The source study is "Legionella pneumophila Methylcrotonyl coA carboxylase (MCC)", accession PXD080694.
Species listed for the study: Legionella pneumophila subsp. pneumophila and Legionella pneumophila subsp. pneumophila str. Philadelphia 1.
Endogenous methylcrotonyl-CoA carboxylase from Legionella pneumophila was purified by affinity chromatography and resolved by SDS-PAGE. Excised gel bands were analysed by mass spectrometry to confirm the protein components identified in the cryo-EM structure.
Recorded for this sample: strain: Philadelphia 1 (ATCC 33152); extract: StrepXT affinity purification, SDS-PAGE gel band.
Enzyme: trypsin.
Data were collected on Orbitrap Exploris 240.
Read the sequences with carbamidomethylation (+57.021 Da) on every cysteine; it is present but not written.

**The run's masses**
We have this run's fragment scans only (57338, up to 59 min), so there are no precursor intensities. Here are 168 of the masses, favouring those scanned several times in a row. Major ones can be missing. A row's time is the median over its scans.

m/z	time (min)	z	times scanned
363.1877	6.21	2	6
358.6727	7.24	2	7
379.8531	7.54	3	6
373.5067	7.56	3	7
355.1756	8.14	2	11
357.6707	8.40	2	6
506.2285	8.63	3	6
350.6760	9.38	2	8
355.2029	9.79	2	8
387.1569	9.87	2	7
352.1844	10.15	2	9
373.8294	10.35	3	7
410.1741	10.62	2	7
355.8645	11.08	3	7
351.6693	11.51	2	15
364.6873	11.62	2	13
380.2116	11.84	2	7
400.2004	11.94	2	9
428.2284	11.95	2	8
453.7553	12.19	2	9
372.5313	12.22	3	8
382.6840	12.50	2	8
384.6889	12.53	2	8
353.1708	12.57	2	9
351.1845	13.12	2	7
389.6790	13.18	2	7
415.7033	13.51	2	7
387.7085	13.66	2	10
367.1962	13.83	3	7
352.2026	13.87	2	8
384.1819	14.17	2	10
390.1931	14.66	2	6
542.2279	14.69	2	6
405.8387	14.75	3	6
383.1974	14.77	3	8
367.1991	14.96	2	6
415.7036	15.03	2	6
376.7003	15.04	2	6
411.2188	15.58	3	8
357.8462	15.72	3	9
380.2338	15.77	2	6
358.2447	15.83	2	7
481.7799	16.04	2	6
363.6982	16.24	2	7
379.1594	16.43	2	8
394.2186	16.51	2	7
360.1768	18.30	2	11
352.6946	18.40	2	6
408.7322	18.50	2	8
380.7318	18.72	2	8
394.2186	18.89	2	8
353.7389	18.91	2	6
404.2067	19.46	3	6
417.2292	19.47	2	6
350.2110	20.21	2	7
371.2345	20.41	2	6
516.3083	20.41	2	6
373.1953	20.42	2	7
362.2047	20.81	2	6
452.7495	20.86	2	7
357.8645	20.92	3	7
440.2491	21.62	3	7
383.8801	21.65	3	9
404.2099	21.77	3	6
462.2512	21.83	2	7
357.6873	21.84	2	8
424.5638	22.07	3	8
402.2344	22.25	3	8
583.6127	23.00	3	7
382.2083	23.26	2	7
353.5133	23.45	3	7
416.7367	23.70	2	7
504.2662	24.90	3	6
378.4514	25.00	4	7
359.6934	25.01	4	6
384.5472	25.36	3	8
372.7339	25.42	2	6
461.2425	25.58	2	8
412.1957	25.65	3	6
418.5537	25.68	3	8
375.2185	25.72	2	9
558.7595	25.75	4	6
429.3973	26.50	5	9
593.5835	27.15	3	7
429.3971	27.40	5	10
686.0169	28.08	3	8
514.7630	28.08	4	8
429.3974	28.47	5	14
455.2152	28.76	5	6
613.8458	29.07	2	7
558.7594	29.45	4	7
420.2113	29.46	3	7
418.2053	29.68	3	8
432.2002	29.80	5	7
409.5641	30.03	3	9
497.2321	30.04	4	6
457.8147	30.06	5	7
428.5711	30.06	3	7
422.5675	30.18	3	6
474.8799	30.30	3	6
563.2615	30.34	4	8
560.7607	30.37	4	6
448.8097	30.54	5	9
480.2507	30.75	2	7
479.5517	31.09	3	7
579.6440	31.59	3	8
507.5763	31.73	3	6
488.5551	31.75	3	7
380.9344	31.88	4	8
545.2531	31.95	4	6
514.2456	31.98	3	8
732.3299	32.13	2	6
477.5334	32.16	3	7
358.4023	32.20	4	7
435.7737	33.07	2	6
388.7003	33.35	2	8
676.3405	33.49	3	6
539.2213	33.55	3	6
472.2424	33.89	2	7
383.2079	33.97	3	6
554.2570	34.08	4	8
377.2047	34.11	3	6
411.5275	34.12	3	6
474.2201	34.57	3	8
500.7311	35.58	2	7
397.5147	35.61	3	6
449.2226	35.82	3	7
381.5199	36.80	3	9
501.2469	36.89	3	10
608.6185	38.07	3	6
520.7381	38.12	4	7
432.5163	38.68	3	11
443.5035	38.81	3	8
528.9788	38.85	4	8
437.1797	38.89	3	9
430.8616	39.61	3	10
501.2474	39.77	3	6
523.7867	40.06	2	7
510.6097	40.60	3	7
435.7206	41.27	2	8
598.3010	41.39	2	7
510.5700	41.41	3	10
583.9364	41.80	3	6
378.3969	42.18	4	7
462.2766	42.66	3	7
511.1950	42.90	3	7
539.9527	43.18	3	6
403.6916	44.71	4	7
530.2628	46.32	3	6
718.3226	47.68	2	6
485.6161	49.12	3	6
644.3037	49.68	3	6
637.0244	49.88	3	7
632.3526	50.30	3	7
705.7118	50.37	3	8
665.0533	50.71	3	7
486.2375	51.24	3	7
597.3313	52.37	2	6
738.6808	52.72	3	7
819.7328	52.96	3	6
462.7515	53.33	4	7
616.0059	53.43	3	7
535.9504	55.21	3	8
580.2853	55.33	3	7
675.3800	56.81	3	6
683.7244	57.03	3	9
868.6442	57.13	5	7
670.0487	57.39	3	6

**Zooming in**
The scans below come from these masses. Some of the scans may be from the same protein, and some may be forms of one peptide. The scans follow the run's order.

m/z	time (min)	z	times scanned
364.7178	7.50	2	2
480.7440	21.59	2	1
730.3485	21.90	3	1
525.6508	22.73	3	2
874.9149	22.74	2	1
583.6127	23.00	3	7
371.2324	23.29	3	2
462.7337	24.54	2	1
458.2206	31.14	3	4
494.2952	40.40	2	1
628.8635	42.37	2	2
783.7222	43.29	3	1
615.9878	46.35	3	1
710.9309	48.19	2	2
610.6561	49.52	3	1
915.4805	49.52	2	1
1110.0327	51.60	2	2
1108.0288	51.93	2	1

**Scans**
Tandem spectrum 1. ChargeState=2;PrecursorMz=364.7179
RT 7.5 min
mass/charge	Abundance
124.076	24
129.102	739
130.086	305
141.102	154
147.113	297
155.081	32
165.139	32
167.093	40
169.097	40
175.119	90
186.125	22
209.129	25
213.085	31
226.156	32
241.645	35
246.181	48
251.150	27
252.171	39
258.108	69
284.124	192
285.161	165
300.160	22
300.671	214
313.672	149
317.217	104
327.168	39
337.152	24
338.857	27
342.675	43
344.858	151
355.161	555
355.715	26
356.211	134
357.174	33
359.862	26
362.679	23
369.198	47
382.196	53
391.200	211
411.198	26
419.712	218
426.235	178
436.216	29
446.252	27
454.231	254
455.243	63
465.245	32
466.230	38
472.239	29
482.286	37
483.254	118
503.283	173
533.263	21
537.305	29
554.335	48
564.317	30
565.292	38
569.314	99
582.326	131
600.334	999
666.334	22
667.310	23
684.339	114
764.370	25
Assignment: KPDAAVK
Assignment confidence: medium
Alternatives: nothing close
Fragment ions: 600.33 [y_6], 129.10 [y_1-H2O], 355.16 [int PDAA], 130.09 [y_1-NH3], 147.11 [y_1], 454.23 [int PDAAV], 300.67 [y_6++], 284.12 [int PDA], 503.28 [y_5], 582.33 [b_6], 483.25 [b_5], 317.22 [y_3], 258.11 [int DAA], 246.18 [y_2], 565.29 [b_6-NH3], 466.23 [b_5-NH3], 357.17 [int DAAV], 465.25 [b_5-H2O], 226.16 [b_2], 564.32 [b_6-H2O], 355.72 [p-H2O++], 209.13 [b_2-NH3]

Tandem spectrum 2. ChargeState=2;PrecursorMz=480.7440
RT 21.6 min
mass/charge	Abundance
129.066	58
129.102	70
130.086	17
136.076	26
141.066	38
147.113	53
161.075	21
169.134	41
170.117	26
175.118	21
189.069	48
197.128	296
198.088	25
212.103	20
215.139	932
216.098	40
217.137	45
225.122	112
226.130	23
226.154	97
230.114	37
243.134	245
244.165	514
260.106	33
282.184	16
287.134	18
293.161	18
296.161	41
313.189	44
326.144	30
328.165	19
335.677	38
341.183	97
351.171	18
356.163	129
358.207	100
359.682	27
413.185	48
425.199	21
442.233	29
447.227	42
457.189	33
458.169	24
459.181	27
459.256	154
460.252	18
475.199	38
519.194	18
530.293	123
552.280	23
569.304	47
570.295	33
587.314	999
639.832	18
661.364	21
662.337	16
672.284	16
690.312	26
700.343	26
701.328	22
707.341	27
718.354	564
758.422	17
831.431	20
Assignment: EIMGATNPK
Assignment confidence: high
Alternatives: nothing close
Protein: Nucleoside diphosphate kinase (ndk, Q5ZV92)
Fragment ions: 587.31 [y_6], 215.14 [a_2], 718.35 [y_7], 244.17 [y_2], 243.13 [b_2], 459.26 [y_4], 356.16 [b_3-H2O], 530.29 [y_5], 225.12 [b_2-H2O], 358.21 [y_3], 226.15 [y_2-H2O], 341.18 [y_3-NH3], 129.10 [y_1-H2O], 129.07 [int GA], 147.11 [y_1], 189.07 [int MG], 413.19 [b_4-H2O], 569.30 [y_6-H2O], 216.10 [int TN], 230.11 [int GAT], 260.11 [int MGA], 442.23 [y_4-NH3], 359.68 [y_7++], 700.34 [y_7-H2O], 198.09 [int TN-H2O], 701.33 [y_7-NH3], 161.08 [int MG-CO], 831.43 [y_8], 212.10 [int NP], 351.17 [y_7-NH3++], 287.13 [int ATN], 130.09 [y_1-NH3]

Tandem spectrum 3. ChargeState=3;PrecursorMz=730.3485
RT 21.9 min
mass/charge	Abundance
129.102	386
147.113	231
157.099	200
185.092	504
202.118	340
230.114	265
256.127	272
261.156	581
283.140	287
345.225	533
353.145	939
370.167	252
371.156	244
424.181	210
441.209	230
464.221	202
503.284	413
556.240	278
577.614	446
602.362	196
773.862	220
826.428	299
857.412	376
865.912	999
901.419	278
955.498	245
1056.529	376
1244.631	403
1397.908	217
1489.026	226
Assignment: QTASAPSSNTSTTESHVIENK
Assignment confidence: high
Alternatives: nothing close
Protein: Biotin carboxyl carrier protein of acetyl-CoA carboxylase (lpg0463, Q5ZYA9)
Fragment ions: 865.91 [y_16++], 261.16 [y_2], 185.09 [int PS], 503.28 [y_4], 1244.63 [y_11], 129.10 [y_1-H2O], 857.41 [y_16-NH3++], 1056.53 [y_9], 202.12 [a_2], 826.43 [y_7], 283.14 [b_3-H2O], 901.42 [y_17++], 256.13 [int SAP], 230.11 [b_2], 370.17 [b_4-H2O], 955.50 [y_8], 371.16 [b_4-NH3], 147.11 [y_1], 441.21 [b_5-H2O], 773.86 [y_14++], 602.36 [y_5]

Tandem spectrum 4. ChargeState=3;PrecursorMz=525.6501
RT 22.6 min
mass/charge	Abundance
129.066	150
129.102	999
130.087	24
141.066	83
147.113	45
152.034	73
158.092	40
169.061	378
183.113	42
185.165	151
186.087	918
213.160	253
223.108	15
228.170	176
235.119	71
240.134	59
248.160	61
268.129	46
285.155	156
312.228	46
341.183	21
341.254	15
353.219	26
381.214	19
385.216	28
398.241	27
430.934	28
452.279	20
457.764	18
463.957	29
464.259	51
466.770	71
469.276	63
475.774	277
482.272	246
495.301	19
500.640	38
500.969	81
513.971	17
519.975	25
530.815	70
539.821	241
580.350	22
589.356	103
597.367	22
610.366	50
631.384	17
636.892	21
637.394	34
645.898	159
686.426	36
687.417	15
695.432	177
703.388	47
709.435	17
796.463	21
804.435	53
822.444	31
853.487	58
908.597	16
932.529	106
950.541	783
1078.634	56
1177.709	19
Assignment: GQVLAKPGTIKPHTK
Assignment confidence: high
Alternatives: nothing close
Protein: Elongation factor Tu (tuf1, Q5ZYP5)
Fragment ions: 129.10 [y_1-H2O], 186.09 [b_2], 169.06 [b_2-NH3], 482.27 [y_4], 695.43 [y_13++], 645.90 [y_12++], 285.16 [b_3], 589.36 [y_11++], 469.28 [b_5], 248.16 [y_2], 464.26 [y_4-H2O], 610.37 [y_5], 268.13 [b_3-NH3], 147.11 [y_1], 158.09 [a_2], 686.43 [y_13-H2O++], 463.96 [y_13+++], 430.93 [y_12+++], 385.22 [y_3], 398.24 [b_4], 519.98 [p-NH3+++], 130.09 [y_1-NH3], 580.35 [b_6-NH3], 597.37 [b_6], 636.89 [y_12-H2O++], 381.21 [b_4-NH3], 1177.71 [y_11]

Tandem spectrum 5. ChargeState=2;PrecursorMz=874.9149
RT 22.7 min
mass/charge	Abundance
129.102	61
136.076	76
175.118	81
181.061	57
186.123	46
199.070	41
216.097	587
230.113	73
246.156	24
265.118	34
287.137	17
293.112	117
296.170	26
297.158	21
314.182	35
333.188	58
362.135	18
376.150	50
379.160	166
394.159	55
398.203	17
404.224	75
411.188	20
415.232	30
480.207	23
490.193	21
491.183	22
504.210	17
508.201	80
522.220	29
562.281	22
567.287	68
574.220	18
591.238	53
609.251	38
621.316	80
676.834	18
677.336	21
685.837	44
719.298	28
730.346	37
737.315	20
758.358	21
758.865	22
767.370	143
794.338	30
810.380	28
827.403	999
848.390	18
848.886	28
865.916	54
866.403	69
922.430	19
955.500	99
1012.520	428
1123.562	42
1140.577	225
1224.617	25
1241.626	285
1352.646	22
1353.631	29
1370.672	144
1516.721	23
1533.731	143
Assignment: SQYETQGKPYYASAR
Assignment confidence: medium
Alternatives: nothing close
Fragment ions: 827.40 [y_7], 216.10 [b_2], 1012.52 [y_9], 1241.63 [y_11], 1140.58 [y_10], 379.16 [b_3], 1370.67 [y_12], 767.37 [y_13++], 1533.73 [y_13], 293.11 [int YE], 955.50 [y_8], 175.12 [y_1], 621.32 [y_11++], 508.20 [b_4], 136.08 [Imm-Y], 404.22 [y_4], 230.11 [int TQ], 866.40 [p-NH3++], 567.29 [y_5], 333.19 [y_3], 394.16 [int YET], 865.92 [p-H2O++], 591.24 [b_5-H2O], 376.15 [int YET-H2O], 186.12 [int GK], 685.84 [y_12++], 199.07 [b_2-NH3], 609.25 [b_5], 730.35 [y_6], 314.18 [int QGK], 265.12 [int YE-CO], 415.23 [int TQGK], 794.34 [b_7], 522.22 [int QYET], 1353.63 [y_12-NH3], 810.38 [y_7-NH3], 719.30 [b_6-H2O], 246.16 [y_2], 480.21 [a_4], 1352.65 [y_12-H2O], 562.28 [y_10-NH3++], 758.87 [y_13-H2O++ iso1], 490.19 [b_4-H2O], 677.34 [y_12-H2O++ iso1], 758.36 [y_13-H2O++], 737.32 [b_6], 922.43 [b_8], 362.14 [b_3-NH3], 676.83 [y_12-H2O++], 287.14 [int TQG]

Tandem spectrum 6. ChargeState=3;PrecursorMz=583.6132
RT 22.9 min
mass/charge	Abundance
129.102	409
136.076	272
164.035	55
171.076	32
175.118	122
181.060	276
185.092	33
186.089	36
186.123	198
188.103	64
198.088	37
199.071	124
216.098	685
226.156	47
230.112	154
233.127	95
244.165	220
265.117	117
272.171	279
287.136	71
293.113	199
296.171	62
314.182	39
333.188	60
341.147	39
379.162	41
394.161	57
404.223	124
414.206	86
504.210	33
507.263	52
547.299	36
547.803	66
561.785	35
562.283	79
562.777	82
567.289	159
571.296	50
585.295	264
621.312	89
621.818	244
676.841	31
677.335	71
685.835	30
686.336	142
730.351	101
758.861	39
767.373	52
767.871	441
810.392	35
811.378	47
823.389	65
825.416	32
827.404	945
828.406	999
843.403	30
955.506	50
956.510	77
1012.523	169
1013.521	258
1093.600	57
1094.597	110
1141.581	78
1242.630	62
Assignment: SQYETQGKPYYASAR
Assignment confidence: medium
Alternatives: nothing close
Fragment ions: 828.41 [y_7 iso1], 827.40 [y_7], 216.10 [b_2], 136.08 [Imm-Y], 1012.52 [y_9], 567.29 [y_5], 230.11 [int ASA], 199.07 [b_2-NH3], 404.22 [y_4], 175.12 [y_1], 730.35 [y_6], 621.31 [y_11++], 414.21 [y_7++], 562.28 [y_10-NH3++], 287.14 [int TQG], 188.10 [a_2], 333.19 [y_3], 394.16 [int YET], 767.37 [y_13++], 955.51 [y_8], 379.16 [b_3], 314.18 [int QGK], 758.86 [y_13-NH3++], 198.09 [b_2-H2O], 561.79 [y_10-H2O++], 676.84 [y_12-H2O++], 685.84 [y_12++]

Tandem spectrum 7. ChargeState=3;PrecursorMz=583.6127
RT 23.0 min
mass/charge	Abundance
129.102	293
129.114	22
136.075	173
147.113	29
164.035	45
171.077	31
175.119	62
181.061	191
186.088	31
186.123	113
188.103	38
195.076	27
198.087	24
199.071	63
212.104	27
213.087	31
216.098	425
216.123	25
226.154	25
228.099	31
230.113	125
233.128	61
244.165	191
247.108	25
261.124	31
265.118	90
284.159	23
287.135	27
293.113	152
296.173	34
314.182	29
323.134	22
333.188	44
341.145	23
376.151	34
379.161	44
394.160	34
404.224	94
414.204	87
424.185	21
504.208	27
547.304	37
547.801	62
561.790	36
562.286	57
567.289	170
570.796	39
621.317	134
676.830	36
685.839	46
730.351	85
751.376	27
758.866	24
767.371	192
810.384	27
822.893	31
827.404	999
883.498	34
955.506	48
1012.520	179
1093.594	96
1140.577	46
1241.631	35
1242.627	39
Assignment: SQYETQGKPYYASAR
Assignment confidence: medium
Alternatives: nothing close
Fragment ions: 827.40 [y_7], 216.10 [b_2], 767.37 [y_13++], 1012.52 [y_9], 136.08 [Imm-Y], 567.29 [y_5], 293.11 [int YE], 621.32 [y_11++], 230.11 [int TQ], 186.12 [int GK], 404.22 [y_4], 265.12 [int YE-CO], 414.20 [y_7++], 730.35 [y_6], 199.07 [b_2-NH3], 175.12 [y_1], 233.13 [int PY-CO], 955.51 [y_8], 685.84 [y_12++], 1140.58 [y_10], 379.16 [b_3], 333.19 [y_3], 1242.63 [y_11 iso1], 570.80 [y_10++], 188.10 [a_2], 561.79 [y_10-H2O++], 676.83 [y_12-H2O++], 1241.63 [y_11], 394.16 [int YET], 376.15 [int YET-H2O], 261.12 [int PY], 822.89 [y_14-NH3++], 186.09 [int QG], 314.18 [int QGK], 212.10 [int TQ-H2O], 287.14 [int TQG], 810.38 [y_7-NH3], 226.15 [int KP], 198.09 [b_2-H2O], 129.11 [Imm-R], 424.19 [int PYY]

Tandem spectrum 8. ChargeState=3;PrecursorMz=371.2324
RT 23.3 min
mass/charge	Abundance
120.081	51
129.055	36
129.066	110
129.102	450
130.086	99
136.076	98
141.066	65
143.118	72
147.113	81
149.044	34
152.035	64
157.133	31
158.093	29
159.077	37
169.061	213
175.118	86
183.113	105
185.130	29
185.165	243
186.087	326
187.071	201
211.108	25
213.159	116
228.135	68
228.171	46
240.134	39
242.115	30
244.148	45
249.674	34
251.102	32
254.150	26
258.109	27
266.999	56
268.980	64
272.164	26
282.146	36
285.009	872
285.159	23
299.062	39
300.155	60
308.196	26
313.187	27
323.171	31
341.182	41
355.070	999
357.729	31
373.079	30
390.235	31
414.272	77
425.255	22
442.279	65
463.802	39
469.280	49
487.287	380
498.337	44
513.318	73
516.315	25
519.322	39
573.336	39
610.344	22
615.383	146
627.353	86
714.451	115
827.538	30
Compared with scan 4, the neutral mass is about 463.25 Da lighter. Shared peaks include that scan's b_2, b_3, b_5 and y_1. Moved by the same mass, divided by the ion's charge: that scan's y_11 to 714.45 (y_7 here), y_11++ to 357.73 (y_7++ here), y_12++ to 414.27 (y_8++ here), y_13++ to 463.80 (y_9++ here).
Assignment: GQVLAKPGTIK
Assignment confidence: high
Alternatives: nothing close
Protein: Elongation factor Tu (tuf1, Q5ZYP5)
Fragment ions: 129.10 [y_1-H2O], 186.09 [b_2], 169.06 [b_2-NH3], 714.45 [y_7], 130.09 [y_1-NH3], 147.11 [y_1], 414.27 [y_8++], 469.28 [b_5], 463.80 [y_9++], 519.32 [y_10-NH3++], 357.73 [y_7++], 827.54 [y_8], 158.09 [a_2], 285.16 [b_3]

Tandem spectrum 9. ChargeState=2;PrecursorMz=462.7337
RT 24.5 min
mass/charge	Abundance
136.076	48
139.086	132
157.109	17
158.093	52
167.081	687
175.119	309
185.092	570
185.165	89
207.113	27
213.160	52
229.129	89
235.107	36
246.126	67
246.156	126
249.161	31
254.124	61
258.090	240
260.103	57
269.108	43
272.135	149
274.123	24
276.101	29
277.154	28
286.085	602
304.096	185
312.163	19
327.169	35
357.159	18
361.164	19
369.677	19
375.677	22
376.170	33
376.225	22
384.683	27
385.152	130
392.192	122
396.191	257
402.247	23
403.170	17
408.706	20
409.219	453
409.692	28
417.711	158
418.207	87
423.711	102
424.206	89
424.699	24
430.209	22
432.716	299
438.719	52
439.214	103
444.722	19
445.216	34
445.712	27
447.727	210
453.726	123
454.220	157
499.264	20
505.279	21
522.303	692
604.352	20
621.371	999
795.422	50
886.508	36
Assignment: LCELYAR
Assignment confidence: fairly high
Alternatives: nothing close
Protein: Uncharacterized protein (D1H98_12295, A0A3A6V4C6)
Fragment ions: 522.30 [y_4], 409.22 [y_3], 175.12 [y_1], 454.22 [p-NH3++], 385.15 [b_3-H2O], 246.16 [y_2], 453.73 [p-H2O++], 392.19 [y_3-NH3], 229.13 [y_2-NH3], 246.13 [a_2], 158.09 [y_1-NH3], 136.08 [Imm-Y], 274.12 [b_2], 505.28 [y_4-NH3], 157.11 [y_1-H2O]

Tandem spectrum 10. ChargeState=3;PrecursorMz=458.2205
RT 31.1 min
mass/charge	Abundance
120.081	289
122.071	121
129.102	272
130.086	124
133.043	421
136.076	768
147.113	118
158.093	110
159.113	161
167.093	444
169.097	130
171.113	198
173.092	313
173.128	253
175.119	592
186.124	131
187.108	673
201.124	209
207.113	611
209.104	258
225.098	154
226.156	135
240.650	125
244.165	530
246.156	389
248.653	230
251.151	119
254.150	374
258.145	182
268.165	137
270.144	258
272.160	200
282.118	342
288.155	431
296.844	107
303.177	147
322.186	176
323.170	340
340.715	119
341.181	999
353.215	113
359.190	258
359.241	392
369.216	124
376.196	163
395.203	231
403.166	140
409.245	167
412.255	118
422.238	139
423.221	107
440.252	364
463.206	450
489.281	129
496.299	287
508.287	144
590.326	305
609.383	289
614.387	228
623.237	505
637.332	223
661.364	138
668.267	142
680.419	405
Assignment: GSHLIELCCQR
Assignment confidence: medium
Alternatives: nothing close
Fragment ions: 175.12 [y_1], 623.24 [y_4], 463.21 [y_3], 133.04 [Imm-C(cam)], 282.12 [b_3], 395.20 [b_4], 637.33 [b_6], 303.18 [y_2], 508.29 [b_5], 158.09 [y_1-NH3]

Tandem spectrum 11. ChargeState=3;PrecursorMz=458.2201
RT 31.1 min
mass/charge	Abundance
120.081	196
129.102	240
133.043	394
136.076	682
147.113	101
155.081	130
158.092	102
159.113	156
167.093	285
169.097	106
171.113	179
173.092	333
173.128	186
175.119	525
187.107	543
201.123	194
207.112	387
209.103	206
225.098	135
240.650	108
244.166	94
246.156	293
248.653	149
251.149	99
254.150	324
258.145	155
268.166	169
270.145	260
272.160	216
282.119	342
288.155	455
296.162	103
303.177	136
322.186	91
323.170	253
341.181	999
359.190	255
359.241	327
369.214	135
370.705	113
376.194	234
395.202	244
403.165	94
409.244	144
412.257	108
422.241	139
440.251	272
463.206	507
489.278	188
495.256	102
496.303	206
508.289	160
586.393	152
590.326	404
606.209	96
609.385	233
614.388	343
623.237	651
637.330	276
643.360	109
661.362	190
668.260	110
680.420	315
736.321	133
Assignment: GSHLIELCCQR
Assignment confidence: medium
Alternatives: nothing close
Fragment ions: 623.24 [y_4], 175.12 [y_1], 463.21 [y_3], 133.04 [Imm-C(cam)], 282.12 [b_3], 637.33 [b_6], 395.20 [b_4], 508.29 [b_5], 303.18 [y_2], 736.32 [y_5], 158.09 [y_1-NH3], 606.21 [y_4-NH3], 403.17 [int ELC]

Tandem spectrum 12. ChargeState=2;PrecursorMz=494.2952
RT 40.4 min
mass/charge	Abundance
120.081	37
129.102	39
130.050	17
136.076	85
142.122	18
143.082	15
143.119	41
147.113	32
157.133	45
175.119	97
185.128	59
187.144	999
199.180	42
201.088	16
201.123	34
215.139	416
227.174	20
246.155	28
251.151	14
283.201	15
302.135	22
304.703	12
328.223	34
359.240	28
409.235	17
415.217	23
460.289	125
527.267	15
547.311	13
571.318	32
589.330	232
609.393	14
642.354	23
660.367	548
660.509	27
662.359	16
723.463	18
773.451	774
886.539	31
Assignment: TLLAQ[+0.9840]TLAR
Assignment confidence: high
Alternatives: nothing close
Protein: ATP-dependent Clp protease ATP-binding subunit ClpX (clpX, Q5ZUE0)
Fragment ions: 187.14 [a_2], 773.45 [y_7], 660.37 [y_6], 215.14 [b_2], 589.33 [y_5], 460.29 [y_4], 175.12 [y_1], 185.13 [int LA], 157.13 [int LA-CO], 199.18 [int LL-CO], 328.22 [b_3], 571.32 [y_5-H2O], 886.54 [y_8], 246.16 [y_2], 359.24 [y_3], 642.35 [y_6-H2O], 415.22 [int LAQ[+0.9840]T], 302.14 [int AQ[+0.9840]T], 227.17 [int LL], 201.09 [int AQ[+0.9840]]

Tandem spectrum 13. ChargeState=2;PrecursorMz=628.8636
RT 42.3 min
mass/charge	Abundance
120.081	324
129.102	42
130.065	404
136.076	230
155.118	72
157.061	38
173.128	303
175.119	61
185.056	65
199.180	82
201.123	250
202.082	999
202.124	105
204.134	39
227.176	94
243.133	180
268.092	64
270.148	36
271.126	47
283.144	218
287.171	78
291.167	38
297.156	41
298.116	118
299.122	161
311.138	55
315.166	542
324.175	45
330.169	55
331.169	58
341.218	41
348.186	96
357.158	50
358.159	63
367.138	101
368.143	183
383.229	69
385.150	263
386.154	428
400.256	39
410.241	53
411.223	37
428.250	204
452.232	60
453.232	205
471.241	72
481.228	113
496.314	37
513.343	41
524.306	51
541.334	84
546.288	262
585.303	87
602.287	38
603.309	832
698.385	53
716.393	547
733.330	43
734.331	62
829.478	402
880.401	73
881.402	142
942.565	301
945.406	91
Assignment: SNILLIGPTGSGK
Assignment confidence: high
Alternatives: nothing close
Protein: ATP-dependent Clp protease ATP-binding subunit ClpX (clpX, Q5ZUE0)
Fragment ions: 202.08 [b_2], 603.31 [y_7], 716.39 [y_8], 315.17 [b_3], 829.48 [y_9], 942.57 [y_10], 546.29 [y_6], 428.25 [b_4], 348.19 [y_4], 227.18 [int IL], 585.30 [y_7-H2O], 541.33 [b_5], 199.18 [int IL-CO], 287.17 [a_3], 185.06 [b_2-NH3], 410.24 [b_4-H2O], 698.39 [y_8-H2O], 524.31 [b_5-NH3], 129.10 [y_1-H2O], 341.22 [int NIL], 297.16 [b_3-H2O], 204.13 [y_2], 400.26 [a_4], 291.17 [y_3], 411.22 [b_4-NH3]

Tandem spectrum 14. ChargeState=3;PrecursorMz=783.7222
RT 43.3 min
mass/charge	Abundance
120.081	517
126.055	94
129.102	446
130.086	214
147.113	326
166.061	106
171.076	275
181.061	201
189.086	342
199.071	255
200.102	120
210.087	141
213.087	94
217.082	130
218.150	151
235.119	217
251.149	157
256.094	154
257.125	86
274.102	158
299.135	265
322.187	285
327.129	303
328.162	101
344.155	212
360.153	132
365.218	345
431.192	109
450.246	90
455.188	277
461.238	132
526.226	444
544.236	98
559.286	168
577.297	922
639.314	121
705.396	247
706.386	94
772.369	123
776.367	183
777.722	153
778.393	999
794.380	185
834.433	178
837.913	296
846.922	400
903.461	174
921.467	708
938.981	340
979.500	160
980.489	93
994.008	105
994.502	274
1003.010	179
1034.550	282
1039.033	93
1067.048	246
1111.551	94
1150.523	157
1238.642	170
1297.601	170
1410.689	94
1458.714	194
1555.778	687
Assignment: ESGAQAIHPGYGFLSEKPDFAK
Assignment confidence: medium
Alternatives: nothing close
Fragment ions: 778.39 [y_14++], 577.30 [y_5], 921.47 [y_8], 1555.78 [y_14], 120.08 [Imm-F], 129.10 [y_1-H2O], 526.23 [b_6-H2O], 846.92 [y_15++], 365.22 [y_3], 189.09 [a_2], 938.98 [y_17++], 147.11 [y_1], 327.13 [b_4-H2O], 837.91 [y_15-H2O++], 322.19 [int AIH], 1034.55 [y_9], 455.19 [b_5-H2O], 994.50 [y_18-NH3++], 199.07 [b_2-H2O], 705.40 [y_6], 1067.05 [y_20++], 235.12 [int HP], 130.09 [y_1-NH3], 344.16 [int SGAQ], 1458.71 [y_13], 794.38 [b_8], 776.37 [b_8-H2O], 1003.01 [y_18++], 834.43 [y_7], 903.46 [y_16++], 1297.60 [b_13-H2O], 1238.64 [y_11], 559.29 [y_5-H2O], 274.10 [b_3], 1150.52 [b_12-H2O], 251.15 [int IH], 256.09 [b_3-H2O], 777.72 [p-H2O+++], 218.15 [y_2], 360.15 [int PDF], 461.24 [y_8++], 217.08 [b_2], 639.31 [b_7-H2O], 200.10 [int AQ], 431.19 [int PDFA], 994.01 [y_18-H2O++], 328.16 [int GAQA], 544.24 [b_6], 213.09 [int PD], 1410.69 [b_14-H2O], 450.25 [int QAIH], 257.13 [int GAQ]

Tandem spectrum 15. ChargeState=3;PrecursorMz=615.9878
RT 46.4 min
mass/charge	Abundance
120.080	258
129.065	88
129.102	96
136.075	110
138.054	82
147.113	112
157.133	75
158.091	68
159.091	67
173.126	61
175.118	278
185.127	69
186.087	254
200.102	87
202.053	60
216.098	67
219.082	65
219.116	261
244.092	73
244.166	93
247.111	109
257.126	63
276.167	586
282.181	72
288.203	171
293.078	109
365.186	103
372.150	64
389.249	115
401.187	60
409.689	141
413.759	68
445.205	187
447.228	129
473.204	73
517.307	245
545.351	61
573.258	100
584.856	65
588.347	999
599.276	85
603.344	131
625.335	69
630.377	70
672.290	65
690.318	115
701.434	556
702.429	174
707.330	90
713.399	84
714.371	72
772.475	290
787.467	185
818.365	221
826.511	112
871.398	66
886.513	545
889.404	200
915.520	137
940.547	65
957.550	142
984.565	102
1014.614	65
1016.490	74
Assignment: ISVM[+15.9949]GGEQAANALAQITR
Assignment confidence: medium
Alternatives: nothing close
Fragment ions: 588.35 [y_5], 276.17 [y_2], 701.43 [y_6], 886.51 [y_8], 772.48 [y_7], 175.12 [y_1], 219.12 [int VM[+15.9949]-CO], 186.09 [int AN], 517.31 [y_4], 818.37 [b_8], 889.40 [b_9], 957.55 [y_9], 447.23 [b_4], 690.32 [b_7], 389.25 [y_3], 247.11 [int VM[+15.9949]], 200.10 [int QA], 157.13 [int AL-CO], 244.09 [int GGE], 282.18 [b_3-H2O], 185.13 [int AL], 158.09 [y_1-NH3], 871.40 [b_9-H2O], 672.29 [b_7-H2O], 372.15 [int GGEQ], 257.13 [int AAN], 173.13 [a_2]

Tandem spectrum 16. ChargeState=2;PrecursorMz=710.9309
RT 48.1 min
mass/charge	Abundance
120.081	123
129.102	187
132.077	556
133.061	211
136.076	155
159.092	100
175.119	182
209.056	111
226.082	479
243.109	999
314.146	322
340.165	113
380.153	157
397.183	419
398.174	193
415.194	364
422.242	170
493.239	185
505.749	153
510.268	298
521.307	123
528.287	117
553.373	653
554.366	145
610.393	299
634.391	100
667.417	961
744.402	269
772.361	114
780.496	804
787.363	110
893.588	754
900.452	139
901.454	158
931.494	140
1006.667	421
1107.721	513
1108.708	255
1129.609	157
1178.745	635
Assignment: NQATILLGGPPLVK
Assignment confidence: medium
Alternatives: nothing close
Fragment ions: 243.11 [b_2], 667.42 [y_7], 780.50 [y_8], 893.59 [y_9], 553.37 [y_5], 1178.75 [y_12], 1107.72 [y_11], 226.08 [b_2-NH3], 1006.67 [y_10], 397.18 [b_4-H2O], 415.19 [b_4], 314.15 [b_3], 610.39 [y_6], 510.27 [b_5-H2O], 398.17 [b_4-NH3], 129.10 [y_1-H2O], 554.37 [y_11++], 528.29 [b_5]

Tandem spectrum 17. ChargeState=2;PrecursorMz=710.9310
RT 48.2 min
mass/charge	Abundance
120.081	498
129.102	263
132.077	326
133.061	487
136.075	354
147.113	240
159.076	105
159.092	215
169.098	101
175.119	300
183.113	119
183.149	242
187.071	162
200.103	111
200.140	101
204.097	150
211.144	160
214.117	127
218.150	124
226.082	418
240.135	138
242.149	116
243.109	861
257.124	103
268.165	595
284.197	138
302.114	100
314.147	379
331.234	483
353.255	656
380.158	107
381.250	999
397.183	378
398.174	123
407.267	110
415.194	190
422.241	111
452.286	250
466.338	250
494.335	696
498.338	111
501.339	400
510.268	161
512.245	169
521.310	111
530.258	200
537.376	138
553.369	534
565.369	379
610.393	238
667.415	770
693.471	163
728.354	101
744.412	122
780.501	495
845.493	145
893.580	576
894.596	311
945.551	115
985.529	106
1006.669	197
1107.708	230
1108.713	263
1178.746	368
Assignment: NQATILLGGPPLVK
Assignment confidence: medium
Alternatives: nothing close
Fragment ions: 243.11 [b_2], 667.42 [y_7], 893.58 [y_9], 553.37 [y_5], 780.50 [y_8], 226.08 [b_2-NH3], 314.15 [b_3], 397.18 [b_4-H2O], 1178.75 [y_12], 1108.71 [y_11 iso1], 129.10 [y_1-H2O], 147.11 [y_1], 610.39 [y_6], 1107.71 [y_11], 1006.67 [y_10], 415.19 [b_4], 510.27 [b_5-H2O], 284.20 [int LLG], 398.17 [b_4-NH3], 407.27 [int PPLV]

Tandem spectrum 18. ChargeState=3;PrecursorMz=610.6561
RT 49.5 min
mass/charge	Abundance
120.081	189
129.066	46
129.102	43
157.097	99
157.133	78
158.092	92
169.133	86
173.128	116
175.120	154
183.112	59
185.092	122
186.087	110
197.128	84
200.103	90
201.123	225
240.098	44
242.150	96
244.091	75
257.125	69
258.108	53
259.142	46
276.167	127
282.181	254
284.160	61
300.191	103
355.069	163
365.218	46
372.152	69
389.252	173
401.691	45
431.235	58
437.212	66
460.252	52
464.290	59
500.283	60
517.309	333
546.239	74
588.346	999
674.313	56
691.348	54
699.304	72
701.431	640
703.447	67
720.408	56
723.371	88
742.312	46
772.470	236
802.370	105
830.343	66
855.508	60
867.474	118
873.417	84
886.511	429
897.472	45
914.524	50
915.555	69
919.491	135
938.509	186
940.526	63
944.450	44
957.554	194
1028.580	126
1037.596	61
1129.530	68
Assignment: ISVMGGEQAANALAQITR
Assignment confidence: medium
Alternatives: nothing close
Fragment ions: 588.35 [y_5], 701.43 [y_6], 886.51 [y_8], 517.31 [y_4], 282.18 [b_3-H2O], 772.47 [y_7], 201.12 [b_2], 957.55 [y_9], 389.25 [y_3], 175.12 [y_1], 276.17 [y_2], 1028.58 [y_10], 173.13 [a_2], 186.09 [int AN], 802.37 [b_8], 300.19 [b_3], 242.15 [int QI], 158.09 [y_1-NH3], 200.10 [int QA], 873.42 [b_9], 244.09 [int GGE], 372.15 [int GGEQ], 257.13 [int AAN], 1129.53 [b_12], 940.53 [y_9-NH3], 500.28 [y_4-NH3], 183.11 [b_2-H2O], 431.24 [b_4], 674.31 [b_7], 258.11 [int EQ], 259.14 [y_2-NH3], 240.10 [int EQ-H2O], 944.45 [b_10]

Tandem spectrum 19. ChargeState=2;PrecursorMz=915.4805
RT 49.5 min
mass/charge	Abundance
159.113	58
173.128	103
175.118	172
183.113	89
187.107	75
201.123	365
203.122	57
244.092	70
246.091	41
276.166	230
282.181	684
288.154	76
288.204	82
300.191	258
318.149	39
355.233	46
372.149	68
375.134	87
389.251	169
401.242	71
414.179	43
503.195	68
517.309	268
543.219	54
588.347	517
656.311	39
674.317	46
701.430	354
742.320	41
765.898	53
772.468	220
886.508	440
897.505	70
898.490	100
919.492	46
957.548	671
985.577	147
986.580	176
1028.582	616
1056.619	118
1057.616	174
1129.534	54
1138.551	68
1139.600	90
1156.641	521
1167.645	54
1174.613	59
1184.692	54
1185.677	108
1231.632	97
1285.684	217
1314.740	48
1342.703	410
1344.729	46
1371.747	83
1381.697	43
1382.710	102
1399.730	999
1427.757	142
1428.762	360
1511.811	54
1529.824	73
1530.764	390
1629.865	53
Assignment: ISVMGGEQAANALAQITR
Assignment confidence: medium
Alternatives: nothing close
Fragment ions: 1399.73 [y_14], 282.18 [b_3-H2O], 957.55 [y_9], 1028.58 [y_10], 1156.64 [y_11], 588.35 [y_5], 886.51 [y_8], 1342.70 [y_13], 1530.76 [y_15], 201.12 [b_2], 701.43 [y_6], 517.31 [y_4], 300.19 [b_3], 276.17 [y_2], 772.47 [y_7], 1285.68 [y_12], 175.12 [y_1], 389.25 [y_3], 173.13 [a_2], 1382.71 [y_14-NH3], 183.11 [b_2-H2O], 375.13 [int MGGE], 187.11 [int SV], 244.09 [int GGE], 372.15 [int GGEQ], 159.11 [int SV-CO], 1129.53 [b_12], 674.32 [b_7], 246.09 [int MGG], 318.15 [int SVM], 656.31 [b_7-H2O]

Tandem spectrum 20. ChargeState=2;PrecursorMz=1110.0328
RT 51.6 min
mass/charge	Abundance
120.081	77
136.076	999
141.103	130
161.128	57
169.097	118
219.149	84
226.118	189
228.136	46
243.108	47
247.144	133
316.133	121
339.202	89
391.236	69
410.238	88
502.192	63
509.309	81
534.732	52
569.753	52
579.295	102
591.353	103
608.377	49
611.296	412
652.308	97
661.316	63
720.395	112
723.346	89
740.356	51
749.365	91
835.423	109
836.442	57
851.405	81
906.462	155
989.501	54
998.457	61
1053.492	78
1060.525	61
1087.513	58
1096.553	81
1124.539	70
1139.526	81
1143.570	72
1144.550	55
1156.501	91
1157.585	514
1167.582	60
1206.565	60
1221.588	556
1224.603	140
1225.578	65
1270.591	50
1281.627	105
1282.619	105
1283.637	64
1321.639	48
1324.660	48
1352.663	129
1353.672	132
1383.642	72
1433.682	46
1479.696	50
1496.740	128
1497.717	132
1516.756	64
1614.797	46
Assignment: none found

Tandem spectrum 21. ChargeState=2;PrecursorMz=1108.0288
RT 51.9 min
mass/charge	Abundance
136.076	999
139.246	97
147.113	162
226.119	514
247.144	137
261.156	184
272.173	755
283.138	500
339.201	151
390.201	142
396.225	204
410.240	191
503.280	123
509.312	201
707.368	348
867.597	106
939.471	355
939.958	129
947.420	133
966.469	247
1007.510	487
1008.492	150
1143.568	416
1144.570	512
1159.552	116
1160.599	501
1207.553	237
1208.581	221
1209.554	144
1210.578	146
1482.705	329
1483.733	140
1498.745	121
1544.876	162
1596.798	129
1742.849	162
Assignment: SSYPGQITGNMICVGFLEGGK
Assignment confidence: fairly high
Alternatives: nothing close
Protein: Trypsin (P00761, Sus scrofa), a common contaminant
Fragment ions: 136.08 [Imm-Y], 283.14 [int PGQ], 939.47 [y_18++], 707.37 [y_7], 1482.71 [y_14], 966.47 [y_9], 396.23 [int PGQI], 261.16 [y_3], 147.11 [y_1], 1210.58 [y_11], 390.20 [y_4], 503.28 [y_5]

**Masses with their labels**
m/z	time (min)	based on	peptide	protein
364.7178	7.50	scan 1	KPDAAVK (uncertain)	-
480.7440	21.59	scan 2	EIMGATNPK	ndk
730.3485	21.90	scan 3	QTASAPSSNTSTTESHVIENK	Biotin carboxyl carrier protein of acetyl-CoA carboxylase (Q5ZYA9)
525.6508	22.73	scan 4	GQVLAKPGTIKPHTK	tuf1
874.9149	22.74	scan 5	SQYETQGKPYYASAR (uncertain)	-
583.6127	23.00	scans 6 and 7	SQYETQGKPYYASAR (uncertain)	-
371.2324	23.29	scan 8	GQVLAKPGTIK	tuf1
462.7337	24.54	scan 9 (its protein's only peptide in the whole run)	LCELYAR	Uncharacterized protein (A0A3A6V4C6) (rests on one peptide)
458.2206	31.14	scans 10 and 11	GSHLIELCCQR (uncertain)	-
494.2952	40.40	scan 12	TLLAQ[+0.9840]TLAR	clpX
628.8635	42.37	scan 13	SNILLIGPTGSGK	clpX
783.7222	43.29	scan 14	ESGAQAIHPGYGFLSEKPDFAK (uncertain)	-
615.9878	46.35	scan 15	ISVM[+15.9949]GGEQAANALAQITR (uncertain)	-
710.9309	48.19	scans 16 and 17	NQATILLGGPPLVK (uncertain)	-
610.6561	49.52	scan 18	ISVMGGEQAANALAQITR (uncertain)	-
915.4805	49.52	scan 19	ISVMGGEQAANALAQITR (uncertain)	-
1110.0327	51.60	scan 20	not assigned	-
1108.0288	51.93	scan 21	SSYPGQITGNMICVGFLEGGK	Trypsin (P00761) of Sus scrofa, a contaminant

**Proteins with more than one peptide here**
- Scans 4 and 8: 2 peptides of Elongation factor Tu (tuf1, Q5ZYP5). These scans cover residues 292-306 of its 396 residues.
- Scans 12 and 13: 2 peptides of ATP-dependent Clp protease ATP-binding subunit ClpX (clpX, Q5ZUE0). These scans cover residues 111-132 of its 424 residues.